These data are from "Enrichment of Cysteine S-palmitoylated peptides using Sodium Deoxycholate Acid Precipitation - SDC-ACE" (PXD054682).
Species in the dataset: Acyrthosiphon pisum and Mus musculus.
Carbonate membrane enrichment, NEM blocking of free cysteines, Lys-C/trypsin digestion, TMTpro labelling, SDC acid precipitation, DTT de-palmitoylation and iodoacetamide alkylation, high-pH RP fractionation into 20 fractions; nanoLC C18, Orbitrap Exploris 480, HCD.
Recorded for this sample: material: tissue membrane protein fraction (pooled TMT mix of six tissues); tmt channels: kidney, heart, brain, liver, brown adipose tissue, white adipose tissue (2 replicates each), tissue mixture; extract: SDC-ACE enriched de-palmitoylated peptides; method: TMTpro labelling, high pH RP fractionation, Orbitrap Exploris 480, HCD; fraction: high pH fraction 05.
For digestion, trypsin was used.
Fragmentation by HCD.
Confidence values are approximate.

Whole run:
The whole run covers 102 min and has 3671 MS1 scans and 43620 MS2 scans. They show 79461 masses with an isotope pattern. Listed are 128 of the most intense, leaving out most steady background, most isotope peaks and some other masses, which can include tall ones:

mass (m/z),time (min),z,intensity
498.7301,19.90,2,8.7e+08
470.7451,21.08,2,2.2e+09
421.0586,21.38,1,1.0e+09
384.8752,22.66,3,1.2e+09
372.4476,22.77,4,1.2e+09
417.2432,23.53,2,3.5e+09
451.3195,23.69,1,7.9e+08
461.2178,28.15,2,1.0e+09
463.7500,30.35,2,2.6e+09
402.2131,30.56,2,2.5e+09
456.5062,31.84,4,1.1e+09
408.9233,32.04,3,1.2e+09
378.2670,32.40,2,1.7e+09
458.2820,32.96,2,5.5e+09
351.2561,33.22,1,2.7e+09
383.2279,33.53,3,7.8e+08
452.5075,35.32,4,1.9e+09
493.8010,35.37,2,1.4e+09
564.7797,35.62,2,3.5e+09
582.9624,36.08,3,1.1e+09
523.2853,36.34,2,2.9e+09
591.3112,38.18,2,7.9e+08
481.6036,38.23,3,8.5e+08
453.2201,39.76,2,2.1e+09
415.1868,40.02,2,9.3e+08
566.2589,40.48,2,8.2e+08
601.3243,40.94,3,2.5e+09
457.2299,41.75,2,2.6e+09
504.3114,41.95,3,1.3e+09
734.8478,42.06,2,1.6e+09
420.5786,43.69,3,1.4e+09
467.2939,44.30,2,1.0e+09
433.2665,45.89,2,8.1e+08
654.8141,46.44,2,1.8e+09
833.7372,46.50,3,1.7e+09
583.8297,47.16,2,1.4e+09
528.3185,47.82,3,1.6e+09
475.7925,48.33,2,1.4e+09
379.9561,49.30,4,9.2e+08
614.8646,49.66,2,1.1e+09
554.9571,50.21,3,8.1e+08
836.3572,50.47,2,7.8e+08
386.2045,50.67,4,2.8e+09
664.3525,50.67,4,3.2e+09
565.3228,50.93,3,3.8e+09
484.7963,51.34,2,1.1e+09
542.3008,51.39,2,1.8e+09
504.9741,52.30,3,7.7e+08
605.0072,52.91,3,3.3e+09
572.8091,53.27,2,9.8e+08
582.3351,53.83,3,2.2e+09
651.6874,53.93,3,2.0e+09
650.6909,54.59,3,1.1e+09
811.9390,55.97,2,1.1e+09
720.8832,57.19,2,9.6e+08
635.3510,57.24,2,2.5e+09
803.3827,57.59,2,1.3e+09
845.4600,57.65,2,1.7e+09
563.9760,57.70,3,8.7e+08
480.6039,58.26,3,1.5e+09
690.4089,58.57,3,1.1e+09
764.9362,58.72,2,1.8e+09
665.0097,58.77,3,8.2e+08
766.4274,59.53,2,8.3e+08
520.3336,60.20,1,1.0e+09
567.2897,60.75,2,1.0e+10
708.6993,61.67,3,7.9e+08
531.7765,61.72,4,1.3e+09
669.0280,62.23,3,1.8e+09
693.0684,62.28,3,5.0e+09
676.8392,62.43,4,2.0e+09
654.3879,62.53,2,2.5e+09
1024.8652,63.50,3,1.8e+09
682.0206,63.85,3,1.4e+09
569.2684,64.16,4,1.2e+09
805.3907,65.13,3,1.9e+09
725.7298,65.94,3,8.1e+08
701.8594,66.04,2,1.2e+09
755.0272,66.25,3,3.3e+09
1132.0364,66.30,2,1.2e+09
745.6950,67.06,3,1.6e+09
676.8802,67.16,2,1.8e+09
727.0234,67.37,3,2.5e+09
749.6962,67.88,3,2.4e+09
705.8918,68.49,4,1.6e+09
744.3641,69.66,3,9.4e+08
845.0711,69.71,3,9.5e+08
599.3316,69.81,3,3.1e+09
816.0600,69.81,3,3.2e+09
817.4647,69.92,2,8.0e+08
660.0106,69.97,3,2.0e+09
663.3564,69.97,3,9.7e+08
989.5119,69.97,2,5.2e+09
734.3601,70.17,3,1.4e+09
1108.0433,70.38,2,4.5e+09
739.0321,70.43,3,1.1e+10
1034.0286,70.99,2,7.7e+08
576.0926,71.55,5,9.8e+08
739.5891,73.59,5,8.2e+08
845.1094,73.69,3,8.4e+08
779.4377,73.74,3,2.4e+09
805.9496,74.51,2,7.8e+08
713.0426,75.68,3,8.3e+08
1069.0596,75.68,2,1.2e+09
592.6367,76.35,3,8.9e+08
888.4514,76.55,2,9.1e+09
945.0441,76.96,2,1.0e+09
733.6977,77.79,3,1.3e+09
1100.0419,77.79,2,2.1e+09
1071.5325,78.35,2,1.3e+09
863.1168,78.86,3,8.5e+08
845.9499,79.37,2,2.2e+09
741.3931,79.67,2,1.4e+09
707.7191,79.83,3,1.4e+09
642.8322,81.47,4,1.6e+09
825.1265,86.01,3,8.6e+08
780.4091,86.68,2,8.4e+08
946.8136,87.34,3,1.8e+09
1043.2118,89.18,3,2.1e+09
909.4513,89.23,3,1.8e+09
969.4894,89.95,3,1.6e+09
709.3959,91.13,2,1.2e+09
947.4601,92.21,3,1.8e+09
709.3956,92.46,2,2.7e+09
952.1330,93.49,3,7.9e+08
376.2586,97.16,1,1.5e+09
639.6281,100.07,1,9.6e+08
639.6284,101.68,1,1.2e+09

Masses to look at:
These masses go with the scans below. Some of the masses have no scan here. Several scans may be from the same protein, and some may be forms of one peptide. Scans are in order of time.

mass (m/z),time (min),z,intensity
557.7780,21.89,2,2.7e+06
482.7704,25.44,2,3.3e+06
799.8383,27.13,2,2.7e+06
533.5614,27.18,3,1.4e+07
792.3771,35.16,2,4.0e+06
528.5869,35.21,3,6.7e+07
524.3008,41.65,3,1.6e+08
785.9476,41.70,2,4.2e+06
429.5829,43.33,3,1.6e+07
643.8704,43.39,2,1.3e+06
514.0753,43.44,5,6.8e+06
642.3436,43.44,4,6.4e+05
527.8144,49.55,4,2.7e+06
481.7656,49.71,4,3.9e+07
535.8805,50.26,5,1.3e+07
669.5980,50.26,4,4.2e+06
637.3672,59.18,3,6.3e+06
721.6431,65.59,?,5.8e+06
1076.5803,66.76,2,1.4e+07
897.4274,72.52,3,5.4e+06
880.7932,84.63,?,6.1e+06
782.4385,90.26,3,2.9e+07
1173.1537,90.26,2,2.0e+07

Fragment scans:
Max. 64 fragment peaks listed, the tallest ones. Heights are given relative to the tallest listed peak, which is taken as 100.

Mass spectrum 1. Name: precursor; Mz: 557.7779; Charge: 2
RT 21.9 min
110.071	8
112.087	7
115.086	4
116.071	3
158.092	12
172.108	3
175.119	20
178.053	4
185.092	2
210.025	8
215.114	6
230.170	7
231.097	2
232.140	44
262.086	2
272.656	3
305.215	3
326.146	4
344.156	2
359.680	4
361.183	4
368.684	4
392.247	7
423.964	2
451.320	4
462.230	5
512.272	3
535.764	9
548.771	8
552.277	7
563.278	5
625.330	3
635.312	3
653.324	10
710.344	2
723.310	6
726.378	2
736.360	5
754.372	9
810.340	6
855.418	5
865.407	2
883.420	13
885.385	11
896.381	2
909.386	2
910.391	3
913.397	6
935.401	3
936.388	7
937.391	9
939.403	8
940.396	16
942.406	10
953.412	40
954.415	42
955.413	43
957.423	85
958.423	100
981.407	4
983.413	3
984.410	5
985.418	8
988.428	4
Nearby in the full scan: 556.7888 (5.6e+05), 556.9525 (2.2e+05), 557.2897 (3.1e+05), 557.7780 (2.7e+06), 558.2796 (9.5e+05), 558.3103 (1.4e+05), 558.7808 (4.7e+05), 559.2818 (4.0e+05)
Marked peaks: y1 (175.119), y2 (232.140), y3 (361.183), y4 (462.230), y5 (563.278), y6 (723.310), b1 (392.247), b2 (552.277), b3 (653.324), b4 (754.372), b5 (883.420), y1-NH3 (158.092), y2-NH3 (215.114), y3-NH3 (344.156), b3-H2O (635.312), b4-H2O (736.360), b5-H2O (865.407), a3 (625.330), a4 (726.378), a5 (855.418), precursor-H2O^2 (548.771), imm. R-NH3 (112.087), whole tag (305.215)
Likeliest peptide: [+304.2071]-SC[+57.0215]TTEGR (confidence 99%)

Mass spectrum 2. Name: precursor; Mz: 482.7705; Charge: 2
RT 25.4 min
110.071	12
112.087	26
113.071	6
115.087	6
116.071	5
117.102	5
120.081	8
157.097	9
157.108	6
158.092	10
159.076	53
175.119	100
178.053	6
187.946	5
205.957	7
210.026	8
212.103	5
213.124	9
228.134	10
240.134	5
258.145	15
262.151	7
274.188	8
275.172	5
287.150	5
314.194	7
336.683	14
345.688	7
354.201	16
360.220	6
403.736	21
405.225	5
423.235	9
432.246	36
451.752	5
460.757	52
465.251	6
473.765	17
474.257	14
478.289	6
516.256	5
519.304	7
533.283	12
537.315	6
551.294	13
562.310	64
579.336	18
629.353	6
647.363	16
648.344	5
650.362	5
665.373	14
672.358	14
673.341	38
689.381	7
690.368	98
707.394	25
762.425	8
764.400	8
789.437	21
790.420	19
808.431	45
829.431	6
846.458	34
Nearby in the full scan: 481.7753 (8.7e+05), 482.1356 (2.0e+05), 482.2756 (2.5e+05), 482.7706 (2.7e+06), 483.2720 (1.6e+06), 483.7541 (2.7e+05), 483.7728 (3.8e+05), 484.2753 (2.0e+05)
Marked peaks: y1 (175.119), y3 (478.289), y4 (579.336), y5 (707.394), y5^2 (354.201), y6^2 (403.736), y7^2 (432.246), b2 (159.076), b3 (258.145), b7 (790.420), y1-H2O (157.108), y1-NH3 (158.092), y2-NH3 (314.194), y4-NH3 (562.310), y5-H2O (689.381), y5-NH3 (690.368), y5-NH3^2 (345.688), y6-NH3 (789.437), y7-NH3 (846.458), b3-H2O (240.134), a7 (762.425), precursor-H2O^2 (473.765), precursor-NH3^2 (474.257), int. GV (157.097), int. VQ (228.134), int. TFR (405.225), int. QTFR (533.283), imm. R-NH3 (112.087), imm. F (120.081)
Likeliest peptide: TGVQTFRR (confidence 99%)

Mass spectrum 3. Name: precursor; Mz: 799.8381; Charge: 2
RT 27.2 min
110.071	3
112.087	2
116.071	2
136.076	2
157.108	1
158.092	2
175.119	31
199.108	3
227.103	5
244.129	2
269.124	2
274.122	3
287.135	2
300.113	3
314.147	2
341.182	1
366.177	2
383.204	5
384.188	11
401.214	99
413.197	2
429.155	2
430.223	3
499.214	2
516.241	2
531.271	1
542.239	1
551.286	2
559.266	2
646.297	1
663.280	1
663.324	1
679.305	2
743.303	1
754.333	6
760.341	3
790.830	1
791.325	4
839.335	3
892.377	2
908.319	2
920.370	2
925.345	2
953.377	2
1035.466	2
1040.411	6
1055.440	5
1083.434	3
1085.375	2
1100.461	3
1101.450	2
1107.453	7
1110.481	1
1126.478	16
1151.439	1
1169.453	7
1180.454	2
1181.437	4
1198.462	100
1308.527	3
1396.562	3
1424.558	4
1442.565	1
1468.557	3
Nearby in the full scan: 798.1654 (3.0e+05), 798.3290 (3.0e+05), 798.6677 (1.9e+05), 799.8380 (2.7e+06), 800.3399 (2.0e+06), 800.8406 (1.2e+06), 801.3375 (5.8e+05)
Marked peaks: y1 (175.119), y3 (401.214), y4 (516.241), y5 (679.305), y6 (839.335), y7 (953.377), y8 (1040.411), y9 (1169.453), y10^2 (663.280), y11^2 (743.303), b2 (274.122), b3 (430.223), b4 (559.266), b5 (646.297), b6 (760.341), b7 (920.370), b8 (1083.434), b9 (1198.462), b11 (1424.558), y1-H2O (157.108), y1-NH3 (158.092), y2-NH3 (287.135), y3-H2O (383.204), y3-NH3 (384.188), y4-NH3 (499.214), y9-H2O (1151.439), y10-NH3 (1308.527), y11-NH3 (1468.557), b3-NH3 (413.197), b4-NH3 (542.239), b9-H2O (1180.454), b9-NH3 (1181.437), a4 (531.271), a7 (892.377), a8 (1055.440), a11 (1396.562), precursor-H2O^2 (790.830), precursor-NH3^2 (791.325), int. PE-CO (199.108), int. PE (227.103), imm. R-NH3 (112.087), imm. Y (136.076)
Likeliest peptide: IC[+57.0215]RESNC[+57.0215]YDPER (confidence 99%)

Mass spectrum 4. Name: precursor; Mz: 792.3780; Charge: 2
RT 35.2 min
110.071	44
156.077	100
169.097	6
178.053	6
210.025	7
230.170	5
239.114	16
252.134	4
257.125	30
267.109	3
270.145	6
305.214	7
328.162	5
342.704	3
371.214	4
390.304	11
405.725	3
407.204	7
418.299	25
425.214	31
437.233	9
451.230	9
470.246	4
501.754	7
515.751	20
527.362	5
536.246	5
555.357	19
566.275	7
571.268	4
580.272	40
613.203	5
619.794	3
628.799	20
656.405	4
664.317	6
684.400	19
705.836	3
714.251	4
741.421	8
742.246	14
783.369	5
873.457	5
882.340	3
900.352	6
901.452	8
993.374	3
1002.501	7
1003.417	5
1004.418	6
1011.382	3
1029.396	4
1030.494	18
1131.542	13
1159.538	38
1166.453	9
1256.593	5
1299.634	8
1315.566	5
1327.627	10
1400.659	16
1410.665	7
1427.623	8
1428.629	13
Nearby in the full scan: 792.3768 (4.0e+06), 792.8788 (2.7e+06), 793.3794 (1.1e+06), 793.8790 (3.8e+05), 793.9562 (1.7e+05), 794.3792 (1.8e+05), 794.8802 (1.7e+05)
Marked peaks: y1 (156.077), y2 (257.125), y3 (328.162), y4 (425.214), y8 (900.352), y9 (1029.396), y10 (1166.453), b1 (418.299), b2 (555.357), b3 (684.400), b4 (741.421), b5 (901.452), b5^2 (451.230), b6 (1030.494), b6^2 (515.751), b7 (1159.538), b7^2 (580.272), b8 (1256.593), b8^2 (628.799), b9 (1327.627), b9^2 (664.317), y2-H2O (239.114), y4-H2O (407.204), y5-H2O (536.246), y8-H2O (882.340), y9-H2O (1011.382), b7-H2O^2 (571.268), b8-H2O^2 (619.794), b10-H2O (1410.665), b10-H2O^2 (705.836), a1 (390.304), a2 (527.362), a3 (656.405), a5 (873.457), a6 (1002.501), a7 (1131.542), a9 (1299.634), precursor-H2O^2 (783.369), int. PA (169.097), int. PAT-H2O (252.134), int. HE (267.109), int. PAT (270.145), imm. H (110.071), whole tag (305.214)
Likeliest peptide: [+304.2071]-IHEGC[+57.0215]EEPATH (confidence 99%)

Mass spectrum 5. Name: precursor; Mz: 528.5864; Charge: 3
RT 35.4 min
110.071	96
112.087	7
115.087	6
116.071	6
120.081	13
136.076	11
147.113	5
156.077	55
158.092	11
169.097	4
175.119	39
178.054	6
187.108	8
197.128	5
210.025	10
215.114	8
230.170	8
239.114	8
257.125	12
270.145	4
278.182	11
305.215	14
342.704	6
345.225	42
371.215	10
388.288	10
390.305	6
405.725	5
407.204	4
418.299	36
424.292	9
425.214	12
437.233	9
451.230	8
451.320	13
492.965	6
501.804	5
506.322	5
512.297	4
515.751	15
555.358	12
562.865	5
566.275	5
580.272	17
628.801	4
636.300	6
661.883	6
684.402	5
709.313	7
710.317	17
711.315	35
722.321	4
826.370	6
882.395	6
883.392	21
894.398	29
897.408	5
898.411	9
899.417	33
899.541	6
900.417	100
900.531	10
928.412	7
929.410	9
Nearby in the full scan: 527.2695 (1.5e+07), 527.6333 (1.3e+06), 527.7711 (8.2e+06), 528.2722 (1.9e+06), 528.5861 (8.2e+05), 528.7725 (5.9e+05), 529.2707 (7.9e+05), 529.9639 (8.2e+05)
The same neutral mass as scan 4, at another charge and at about the same time. Shared peaks include scan 4's b3, b5^2, b6^2, b7^2, b8^2, y1, y2 and y4.
Marked peaks: y1 (156.077), y2 (257.125), y4 (425.214), b1 (418.299), b2 (555.358), b2^2 (278.182), b3 (684.402), b3^2 (342.704), b4^2 (371.215), b5^2 (451.230), b6^2 (515.751), b7^2 (580.272), b8^2 (628.801), y2-H2O (239.114), y4-H2O (407.204), a1 (390.305), int. PAT (270.145), imm. H (110.071), whole tag (305.215)
Likeliest peptide: [+304.2071]-IHEGC[+57.0215]EEPATH (confidence 99%)

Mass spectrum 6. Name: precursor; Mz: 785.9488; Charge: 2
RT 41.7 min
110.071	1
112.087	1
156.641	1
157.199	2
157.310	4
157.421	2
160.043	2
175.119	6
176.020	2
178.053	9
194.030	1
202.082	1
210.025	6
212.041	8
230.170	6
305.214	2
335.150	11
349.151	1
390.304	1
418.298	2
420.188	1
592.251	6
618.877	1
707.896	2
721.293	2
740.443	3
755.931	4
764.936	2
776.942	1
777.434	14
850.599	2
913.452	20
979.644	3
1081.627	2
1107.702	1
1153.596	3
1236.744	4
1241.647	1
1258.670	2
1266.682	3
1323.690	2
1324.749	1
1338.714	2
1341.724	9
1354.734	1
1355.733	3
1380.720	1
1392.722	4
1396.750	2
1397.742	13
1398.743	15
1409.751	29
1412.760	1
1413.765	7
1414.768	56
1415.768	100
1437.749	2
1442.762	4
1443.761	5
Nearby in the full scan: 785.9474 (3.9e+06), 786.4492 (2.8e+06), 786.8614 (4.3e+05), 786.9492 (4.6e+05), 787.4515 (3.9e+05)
Marked peaks: y1 (175.119), y2 (335.150), y4 (592.251), y5 (721.293), y6 (1153.596), b1 (418.298), b2 (850.599), b3 (979.644), b4 (1107.702), b5 (1236.744), b5^2 (618.877), a1 (390.304), precursor-H2O^2 (776.942), precursor-NH3^2 (777.434), imm. R-NH3 (112.087), whole tag (305.214)
Likeliest peptide: [+304.2071]-LK[+304.2071]EQEC[+57.0215]R (confidence 90%)

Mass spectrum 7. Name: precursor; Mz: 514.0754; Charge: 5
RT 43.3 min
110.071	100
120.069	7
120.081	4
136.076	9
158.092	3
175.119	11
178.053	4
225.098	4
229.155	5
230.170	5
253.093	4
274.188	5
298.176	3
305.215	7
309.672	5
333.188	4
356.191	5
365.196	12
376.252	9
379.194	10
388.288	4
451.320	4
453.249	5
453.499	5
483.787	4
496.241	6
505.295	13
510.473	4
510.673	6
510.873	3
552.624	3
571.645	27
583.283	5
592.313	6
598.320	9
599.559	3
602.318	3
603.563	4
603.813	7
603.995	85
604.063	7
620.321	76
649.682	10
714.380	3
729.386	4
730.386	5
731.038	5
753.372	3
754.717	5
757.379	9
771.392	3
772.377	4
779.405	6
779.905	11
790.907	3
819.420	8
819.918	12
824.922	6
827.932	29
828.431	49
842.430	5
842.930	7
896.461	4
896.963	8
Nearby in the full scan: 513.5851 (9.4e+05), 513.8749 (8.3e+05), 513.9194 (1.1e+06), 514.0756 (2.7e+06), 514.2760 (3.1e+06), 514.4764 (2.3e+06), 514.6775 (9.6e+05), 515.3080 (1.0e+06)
Marked peaks: y1 (175.119), y3 (333.188), y6^2 (483.787), y8^2 (592.313), y10^2 (730.386), y12^3 (571.645), y13^3 (603.995), y14^3 (649.682), y16^3 (731.038), b1 (376.252), b2 (505.295), b3 (620.321), b4 (757.379), b4^2 (379.194), y1-NH3 (158.092), a4 (729.386), precursor-H2O^5 (510.473), precursor-NH3^5 (510.673), int. DH-CO (225.098), int. DH (253.093), imm. H (110.071), imm. Y (136.076), whole tag (305.215), precursor-NH3^5 isotope (510.873)
Likeliest peptide: [+304.2071]-AEDHPPRLYGC[+57.0215]SNK[+304.2071]TGR (confidence 99%)

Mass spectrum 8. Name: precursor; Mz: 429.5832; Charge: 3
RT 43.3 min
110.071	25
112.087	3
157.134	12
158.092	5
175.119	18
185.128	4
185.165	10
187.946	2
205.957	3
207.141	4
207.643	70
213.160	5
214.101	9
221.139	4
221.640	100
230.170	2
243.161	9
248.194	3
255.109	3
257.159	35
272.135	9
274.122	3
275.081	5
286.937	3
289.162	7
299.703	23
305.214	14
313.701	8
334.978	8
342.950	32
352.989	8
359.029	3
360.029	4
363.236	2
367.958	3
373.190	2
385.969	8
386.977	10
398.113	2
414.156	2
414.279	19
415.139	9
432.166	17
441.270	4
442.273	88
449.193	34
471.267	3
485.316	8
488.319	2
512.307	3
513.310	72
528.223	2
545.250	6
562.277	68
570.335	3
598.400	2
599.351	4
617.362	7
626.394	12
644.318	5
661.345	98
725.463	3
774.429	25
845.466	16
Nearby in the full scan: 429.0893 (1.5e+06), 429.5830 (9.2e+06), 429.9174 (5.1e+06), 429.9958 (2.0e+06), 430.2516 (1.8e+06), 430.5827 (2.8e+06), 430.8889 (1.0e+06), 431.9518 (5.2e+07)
Marked peaks: y1 (175.119), y2 (289.162), y3 (449.193), y4 (562.277), y5 (661.345), y6 (774.429), y7 (845.466), b1 (442.273), b1^2 (221.640), b2 (513.310), b2^2 (257.159), b3 (626.394), b3^2 (313.701), b4 (725.463), b4^2 (363.236), y1-NH3 (158.092), y2-NH3 (272.135), y3-NH3 (432.166), y4-NH3 (545.250), y5-NH3 (644.318), a1 (414.279), a2 (485.316), a3 (598.400), int. AI-CO (157.134), int. AI (185.128), int. IV-CO (185.165), int. IV (213.160), int. IC[+57.0215] (274.122), int. C[+57.0215]N (275.081), int. VIC[+57.0215] (373.190), imm. H (110.071), imm. R-NH3 (112.087), whole tag (305.214)
Likeliest peptide: [+304.2071]-HAIVIC[+57.0215]NR (confidence 99%)

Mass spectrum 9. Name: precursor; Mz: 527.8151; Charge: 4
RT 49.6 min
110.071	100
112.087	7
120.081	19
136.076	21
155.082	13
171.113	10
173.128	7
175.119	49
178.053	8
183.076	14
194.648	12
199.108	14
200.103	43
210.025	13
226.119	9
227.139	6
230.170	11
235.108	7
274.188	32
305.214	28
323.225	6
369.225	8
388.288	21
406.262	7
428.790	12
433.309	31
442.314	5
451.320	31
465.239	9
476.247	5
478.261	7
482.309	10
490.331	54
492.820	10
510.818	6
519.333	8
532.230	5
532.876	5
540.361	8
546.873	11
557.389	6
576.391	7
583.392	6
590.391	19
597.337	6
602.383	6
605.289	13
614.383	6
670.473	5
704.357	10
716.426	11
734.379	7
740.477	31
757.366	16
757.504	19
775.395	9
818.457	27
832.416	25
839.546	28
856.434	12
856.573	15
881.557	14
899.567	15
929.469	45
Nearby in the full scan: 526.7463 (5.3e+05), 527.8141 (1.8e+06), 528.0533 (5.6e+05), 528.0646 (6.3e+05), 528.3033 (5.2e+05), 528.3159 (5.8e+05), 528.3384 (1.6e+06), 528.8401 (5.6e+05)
Marked peaks: y1 (175.119), y2 (274.188), y4 (476.247), y5 (605.289), y6 (704.357), y7 (775.395), y8 (832.416), y9 (929.469), y9^2 (465.239), b1 (433.309), b3^2 (490.331), b4^2 (546.873), b5^2 (590.391), int. PGA (226.119), imm. R-NH3 (112.087), whole tag (305.214)
Likeliest peptide: [+304.2071]-KK[+304.2071]NLSPGAVESDVR (confidence 70%); or K[+304.2071]K[+304.2071]NLSPGAVESDVR (confidence 25%)
The site of the modification is ambiguous.

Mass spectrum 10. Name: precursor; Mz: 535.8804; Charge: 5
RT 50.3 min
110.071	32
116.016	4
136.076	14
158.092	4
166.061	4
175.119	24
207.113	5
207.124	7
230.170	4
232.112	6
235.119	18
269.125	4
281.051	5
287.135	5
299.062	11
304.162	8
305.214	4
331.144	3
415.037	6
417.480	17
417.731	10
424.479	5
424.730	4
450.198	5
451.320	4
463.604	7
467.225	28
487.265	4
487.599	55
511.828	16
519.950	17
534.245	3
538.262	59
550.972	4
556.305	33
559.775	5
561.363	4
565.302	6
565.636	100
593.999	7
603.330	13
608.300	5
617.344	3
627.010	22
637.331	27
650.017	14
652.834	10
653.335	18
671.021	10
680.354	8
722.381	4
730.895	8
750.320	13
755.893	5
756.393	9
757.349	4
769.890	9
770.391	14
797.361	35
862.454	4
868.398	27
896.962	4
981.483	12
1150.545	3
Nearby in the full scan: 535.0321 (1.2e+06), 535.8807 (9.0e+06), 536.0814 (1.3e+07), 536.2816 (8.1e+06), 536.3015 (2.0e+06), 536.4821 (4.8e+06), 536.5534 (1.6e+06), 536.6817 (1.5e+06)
Marked peaks: y1 (175.119), y2 (304.162), y3 (467.225), y4 (538.262), y5 (637.331), y6 (797.361), y7 (868.398), y8 (981.483), y9^2 (559.775), y10^2 (608.300), b3 (757.349), b6^2 (730.895), b6^3 (487.599), b7^3 (519.950), b8^3 (565.636), b9^3 (603.330), b10^3 (627.010), b11^3 (680.354), y1-NH3 (158.092), y2-NH3 (287.135), y3-NH3 (450.198), b6-NH3^2 (722.381), int. PH-CO (207.124), int. PH (235.119), int. AC[+57.0215]V (331.144), imm. H (110.071), imm. Y (136.076), whole tag (305.214)
Likeliest peptide: [+304.2071]-YC[+57.0215]EK[+304.2071]RDPHLAC[+57.0215]VAYER (confidence 99%)

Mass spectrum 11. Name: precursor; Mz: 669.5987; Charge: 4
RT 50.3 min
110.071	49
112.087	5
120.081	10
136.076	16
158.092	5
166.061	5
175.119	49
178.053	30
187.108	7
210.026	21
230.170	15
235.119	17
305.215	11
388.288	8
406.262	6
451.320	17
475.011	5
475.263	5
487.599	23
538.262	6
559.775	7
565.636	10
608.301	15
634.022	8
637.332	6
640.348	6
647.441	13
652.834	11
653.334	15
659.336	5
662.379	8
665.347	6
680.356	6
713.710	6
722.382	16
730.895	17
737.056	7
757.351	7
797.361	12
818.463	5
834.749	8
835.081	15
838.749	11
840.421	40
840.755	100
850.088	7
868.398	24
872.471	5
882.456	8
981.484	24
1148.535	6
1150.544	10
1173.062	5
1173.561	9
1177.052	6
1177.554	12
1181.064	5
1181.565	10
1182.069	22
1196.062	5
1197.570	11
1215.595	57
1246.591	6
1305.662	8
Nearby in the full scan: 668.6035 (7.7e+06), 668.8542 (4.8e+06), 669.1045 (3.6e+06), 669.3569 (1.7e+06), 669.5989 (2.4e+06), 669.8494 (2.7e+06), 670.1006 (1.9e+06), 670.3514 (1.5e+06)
The same neutral mass as scan 10, at another charge and at about the same time. Shared peaks include that scan's y1, y4, y5, y6, y7, y8, y9^2 and y10^2.
Marked peaks: y1 (175.119), y4 (538.262), y5 (637.332), y6 (797.361), y7 (868.398), y8 (981.484), y9^2 (559.775), y10 (1215.595), y10^2 (608.301), y13^3 (640.348), b3 (757.351), b6^2 (730.895), b6^3 (487.599), b8^3 (565.636), b11^3 (680.356), b13^3 (737.056), y1-NH3 (158.092), b6-NH3^2 (722.382), precursor-NH3^4 (665.347), int. PH (235.119), imm. H (110.071), imm. R-NH3 (112.087), imm. Y (136.076), whole tag (305.215)
Likeliest peptide: [+304.2071]-YC[+57.0215]EK[+304.2071]RDPHLAC[+57.0215]VAYER (confidence 98%)

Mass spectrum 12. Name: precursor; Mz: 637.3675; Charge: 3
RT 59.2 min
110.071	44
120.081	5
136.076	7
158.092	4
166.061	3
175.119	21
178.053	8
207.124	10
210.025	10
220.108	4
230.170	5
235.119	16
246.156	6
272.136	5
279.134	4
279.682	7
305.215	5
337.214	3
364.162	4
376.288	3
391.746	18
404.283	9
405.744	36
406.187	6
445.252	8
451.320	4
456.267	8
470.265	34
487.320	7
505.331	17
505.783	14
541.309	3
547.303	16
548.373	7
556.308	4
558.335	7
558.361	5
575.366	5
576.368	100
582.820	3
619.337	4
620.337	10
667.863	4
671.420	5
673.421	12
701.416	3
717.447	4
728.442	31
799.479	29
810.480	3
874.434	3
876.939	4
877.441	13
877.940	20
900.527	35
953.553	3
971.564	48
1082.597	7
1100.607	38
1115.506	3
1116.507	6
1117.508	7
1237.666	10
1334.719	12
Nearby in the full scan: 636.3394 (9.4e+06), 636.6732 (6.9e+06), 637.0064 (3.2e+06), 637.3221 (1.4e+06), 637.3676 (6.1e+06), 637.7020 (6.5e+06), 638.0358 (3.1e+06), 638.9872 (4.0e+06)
Marked peaks: y1 (175.119), y4 (445.252), y5 (558.335), y6 (671.420), y7 (728.442), y8 (799.479), y9 (900.527), y10 (971.564), y11 (1100.607), y12 (1237.666), y12^2 (619.337), y13 (1334.719), y13^2 (667.863), b1 (404.283), b2 (505.331), b3 (576.368), b4 (673.421), b5 (810.480), b5^2 (405.744), b6^2 (470.265), b7^2 (505.783), b8^2 (556.308), b10^2 (620.337), y1-NH3 (158.092), y2-NH3 (272.136), y5-NH3 (541.309), y10-H2O (953.553), y11-H2O (1082.597), b2-H2O (487.320), b3-H2O (558.361), b8-H2O^2 (547.303), b9-H2O^2 (582.820), a1 (376.288), a3 (548.373), int. PH-CO (207.124), int. PH (235.119), int. PHE (364.162), imm. H (110.071), whole tag (305.215)
Likeliest peptide: [+304.2071]-VTAPHEATAGIIGVNR (confidence 99%)

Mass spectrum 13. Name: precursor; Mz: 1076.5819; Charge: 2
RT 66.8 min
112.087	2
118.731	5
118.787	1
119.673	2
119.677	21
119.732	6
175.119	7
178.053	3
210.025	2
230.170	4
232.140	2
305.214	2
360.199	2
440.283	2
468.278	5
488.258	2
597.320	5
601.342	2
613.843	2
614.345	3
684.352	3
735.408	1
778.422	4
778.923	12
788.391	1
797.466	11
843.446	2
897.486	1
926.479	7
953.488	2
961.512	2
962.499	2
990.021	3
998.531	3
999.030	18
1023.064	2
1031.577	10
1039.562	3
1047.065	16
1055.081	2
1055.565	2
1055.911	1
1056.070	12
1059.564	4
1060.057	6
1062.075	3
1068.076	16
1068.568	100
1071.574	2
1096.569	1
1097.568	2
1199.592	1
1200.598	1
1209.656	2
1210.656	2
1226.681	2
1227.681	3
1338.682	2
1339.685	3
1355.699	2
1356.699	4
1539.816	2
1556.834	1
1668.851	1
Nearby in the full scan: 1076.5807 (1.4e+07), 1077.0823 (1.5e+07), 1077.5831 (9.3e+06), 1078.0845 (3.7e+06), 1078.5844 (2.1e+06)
Marked peaks: y1 (175.119), y2 (232.140), y3 (360.199), y4 (488.258), y5 (601.342), y7 (797.466), y10 (1226.681), y10^2 (613.843), y13^2 (778.422), b1 (468.278), b2 (597.320), b3 (684.352), b5 (926.479), b6 (1039.562), b7 (1199.592), b8 (1355.699), y9-NH3 (1096.569), y10-NH3 (1209.656), a1 (440.283), precursor-NH3^2 (1068.076), imm. R-NH3 (112.087), whole tag (305.214), y9-NH3 isotope (1097.568), b7 isotope (1200.598), y10-NH3 isotope (1210.656)
Likeliest peptide: [+304.2071]-YESLELC[+57.0215]RPVLQQGR (confidence 99%)

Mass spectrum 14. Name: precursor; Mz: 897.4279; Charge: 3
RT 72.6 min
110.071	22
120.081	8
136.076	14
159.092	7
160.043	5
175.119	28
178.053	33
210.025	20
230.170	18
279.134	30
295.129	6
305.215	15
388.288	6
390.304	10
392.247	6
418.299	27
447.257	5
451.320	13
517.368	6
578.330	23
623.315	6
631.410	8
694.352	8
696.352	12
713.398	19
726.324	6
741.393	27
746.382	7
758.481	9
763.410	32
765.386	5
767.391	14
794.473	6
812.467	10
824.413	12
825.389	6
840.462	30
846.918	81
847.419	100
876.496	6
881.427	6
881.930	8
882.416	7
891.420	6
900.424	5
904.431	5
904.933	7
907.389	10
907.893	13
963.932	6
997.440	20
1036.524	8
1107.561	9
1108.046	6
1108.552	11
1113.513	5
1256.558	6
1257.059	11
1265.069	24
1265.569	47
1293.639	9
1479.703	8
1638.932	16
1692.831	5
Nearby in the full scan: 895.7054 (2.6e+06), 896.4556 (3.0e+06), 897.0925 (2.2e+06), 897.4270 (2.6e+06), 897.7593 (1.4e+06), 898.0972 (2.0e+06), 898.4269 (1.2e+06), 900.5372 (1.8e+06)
Marked peaks: y1 (175.119), y6 (763.410), y7 (876.496), y8 (1036.524), y9 (1107.561), y10 (1293.639), y12 (1479.703), y14 (1692.831), y14^2 (846.918), y15^2 (904.431), b3 (726.324), b4 (825.389), b5 (882.416), b6 (997.440), b13^2 (907.389), b14^2 (963.932), y6-NH3 (746.382), precursor-NH3^3 (891.420), imm. Y (136.076), imm. W (159.092), whole tag (305.215), y14^2 isotope (847.419), y15^2 isotope (904.933), b13^2 isotope (907.893)
Likeliest peptide: [+304.2071]-C[+57.0215]TC[+57.0215]VGN[+0.9840]GRGEWAC[+57.0215]IPYSQLR with an M+1 precursor (confidence 90%)

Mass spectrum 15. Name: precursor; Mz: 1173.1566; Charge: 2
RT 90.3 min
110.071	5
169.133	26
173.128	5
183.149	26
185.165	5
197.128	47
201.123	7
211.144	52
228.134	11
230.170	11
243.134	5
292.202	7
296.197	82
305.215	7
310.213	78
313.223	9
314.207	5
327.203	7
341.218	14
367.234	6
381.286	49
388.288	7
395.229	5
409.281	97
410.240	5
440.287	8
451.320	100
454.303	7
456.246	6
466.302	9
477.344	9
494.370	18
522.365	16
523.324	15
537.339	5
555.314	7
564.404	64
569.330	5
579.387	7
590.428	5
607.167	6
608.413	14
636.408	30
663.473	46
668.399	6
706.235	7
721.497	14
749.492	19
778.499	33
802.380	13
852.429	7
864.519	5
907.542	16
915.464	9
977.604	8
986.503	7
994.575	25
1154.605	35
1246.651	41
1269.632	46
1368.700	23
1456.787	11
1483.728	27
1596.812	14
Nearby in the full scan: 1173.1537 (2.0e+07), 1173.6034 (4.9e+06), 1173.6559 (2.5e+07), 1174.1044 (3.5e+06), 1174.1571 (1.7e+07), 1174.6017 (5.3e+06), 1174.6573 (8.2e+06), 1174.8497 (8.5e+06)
Marked peaks: y1 (451.320), y2 (564.404), y3 (663.473), y4 (778.499), y5 (907.542), y6 (994.575), y7 (1154.605), y8 (1269.632), y9 (1368.700), y10 (1483.728), y11 (1596.812), b2 (211.144), b3 (310.213), b4 (409.281), b5 (522.365), b6 (579.387), b7 (636.408), b8 (749.492), b10 (977.604), b3-H2O (292.202), a2 (183.149), a4 (381.286), a5 (494.370), a7 (608.413), a8 (721.497), int. PV-CO (169.133), int. PV (197.128), int. IGG (228.134), int. PVV (296.197), int. VIGG (327.203), int. IGGL (341.218), int. PVVIG (466.302), int. PVVIGG (523.324), whole tag (305.215)
Likeliest peptide: LPVVIGGLLDVDC[+57.0215]SEDVIK[+304.2071] (confidence 99%)

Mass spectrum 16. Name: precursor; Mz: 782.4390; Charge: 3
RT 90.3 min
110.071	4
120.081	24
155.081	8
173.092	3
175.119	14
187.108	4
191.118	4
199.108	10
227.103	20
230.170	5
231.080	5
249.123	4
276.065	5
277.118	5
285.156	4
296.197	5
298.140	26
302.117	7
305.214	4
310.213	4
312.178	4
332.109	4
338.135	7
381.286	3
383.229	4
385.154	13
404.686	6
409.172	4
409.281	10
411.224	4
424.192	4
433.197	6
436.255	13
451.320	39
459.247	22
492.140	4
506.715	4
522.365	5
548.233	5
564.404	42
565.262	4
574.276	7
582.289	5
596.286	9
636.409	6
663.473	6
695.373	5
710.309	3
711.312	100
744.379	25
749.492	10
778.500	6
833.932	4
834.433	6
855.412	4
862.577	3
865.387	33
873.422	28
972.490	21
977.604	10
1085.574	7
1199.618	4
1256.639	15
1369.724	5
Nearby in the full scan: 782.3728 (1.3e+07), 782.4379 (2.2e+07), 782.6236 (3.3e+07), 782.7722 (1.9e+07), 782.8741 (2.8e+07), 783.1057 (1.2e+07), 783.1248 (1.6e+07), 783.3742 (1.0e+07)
The same neutral mass as scan 15, at another charge and at about the same time. Shared peaks include scan 15's b5, b7, b8, b10, y1, y2, y3 and y4.
Marked peaks: y1 (451.320), y2 (564.404), y3 (663.473), y4 (778.500), b3 (310.213), b4 (409.281), b5 (522.365), b7 (636.409), b8 (749.492), b9 (862.577), b10 (977.604), a4 (381.286), int. PVV (296.197), int. SED (332.109), int. DC[+57.0215]SE (492.140), whole tag (305.214)
Likeliest peptide: LPVVIGGLLDVDC[+57.0215]SEDVIK[+304.2071] (confidence 99%)

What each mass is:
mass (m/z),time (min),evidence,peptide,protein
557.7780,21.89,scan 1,[+304.2071]-SC[+57.0215]TTEGR,Fn1 (or a close relative)
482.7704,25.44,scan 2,TGVQTFRR,Copa
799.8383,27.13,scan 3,IC[+57.0215]RESNC[+57.0215]YDPER,Cltc
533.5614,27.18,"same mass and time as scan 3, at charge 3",IC[+57.0215]RESNC[+57.0215]YDPER,Cltc
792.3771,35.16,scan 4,[+304.2071]-IHEGC[+57.0215]EEPATH,Cltc
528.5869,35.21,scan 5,[+304.2071]-IHEGC[+57.0215]EEPATH,Cltc
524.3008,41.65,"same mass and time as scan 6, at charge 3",[+304.2071]-LK[+304.2071]EQEC[+57.0215]R,Atp6v0d1
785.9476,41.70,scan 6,[+304.2071]-LK[+304.2071]EQEC[+57.0215]R,Atp6v0d1
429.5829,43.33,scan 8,[+304.2071]-HAIVIC[+57.0215]NR,Copa
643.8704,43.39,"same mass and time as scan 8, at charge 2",[+304.2071]-HAIVIC[+57.0215]NR,Copa
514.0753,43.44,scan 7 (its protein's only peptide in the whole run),[+304.2071]-AEDHPPRLYGC[+57.0215]SNK[+304.2071]TGR,Scin (rests on one peptide)
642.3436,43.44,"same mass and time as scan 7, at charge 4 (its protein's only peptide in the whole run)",[+304.2071]-AEDHPPRLYGC[+57.0215]SNK[+304.2071]TGR,Scin (rests on one peptide)
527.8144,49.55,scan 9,[+304.2071]-KK[+304.2071]NLSPGAVESDVR (site uncertain),Copa
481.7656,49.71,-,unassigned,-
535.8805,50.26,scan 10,[+304.2071]-YC[+57.0215]EK[+304.2071]RDPHLAC[+57.0215]VAYER,Cltc
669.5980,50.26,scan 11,[+304.2071]-YC[+57.0215]EK[+304.2071]RDPHLAC[+57.0215]VAYER,Cltc
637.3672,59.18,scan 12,[+304.2071]-VTAPHEATAGIIGVNR,Cltc
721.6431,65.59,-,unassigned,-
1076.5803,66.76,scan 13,[+304.2071]-YESLELC[+57.0215]RPVLQQGR,Cltc
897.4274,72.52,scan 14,[+304.2071]-C[+57.0215]TC[+57.0215]VGN[+0.9840]GRGEWAC[+57.0215]IPYSQLR with an M+1 precursor,Fn1
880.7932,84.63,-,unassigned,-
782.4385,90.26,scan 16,LPVVIGGLLDVDC[+57.0215]SEDVIK[+304.2071],Cltc
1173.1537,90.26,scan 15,LPVVIGGLLDVDC[+57.0215]SEDVIK[+304.2071],Cltc

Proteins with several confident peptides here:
- Scans 1 and 14: 2 peptides of Fibronectin (Fn1, P11276). These scans cover residues 373-379 and 496-515 of its 2477 residues. 1 of the peptides could also come from a close relative.
- Scans 2, 8 and 9: 3 peptides of Coatomer subunit alpha (Copa, Q8CIE6). These scans cover residues 169-182, 282-289 and 509-516 of its 1224 residues.
- Scans 3, 4, 5, 10, 11, 12, 13, 15 and 16: 6 peptides of Clathrin heavy chain 1 (Cltc, Q68FD5). These scans cover residues 305-320, 430-444, 747-758, 812-830, 866-876 and 908-923 of its 1675 residues.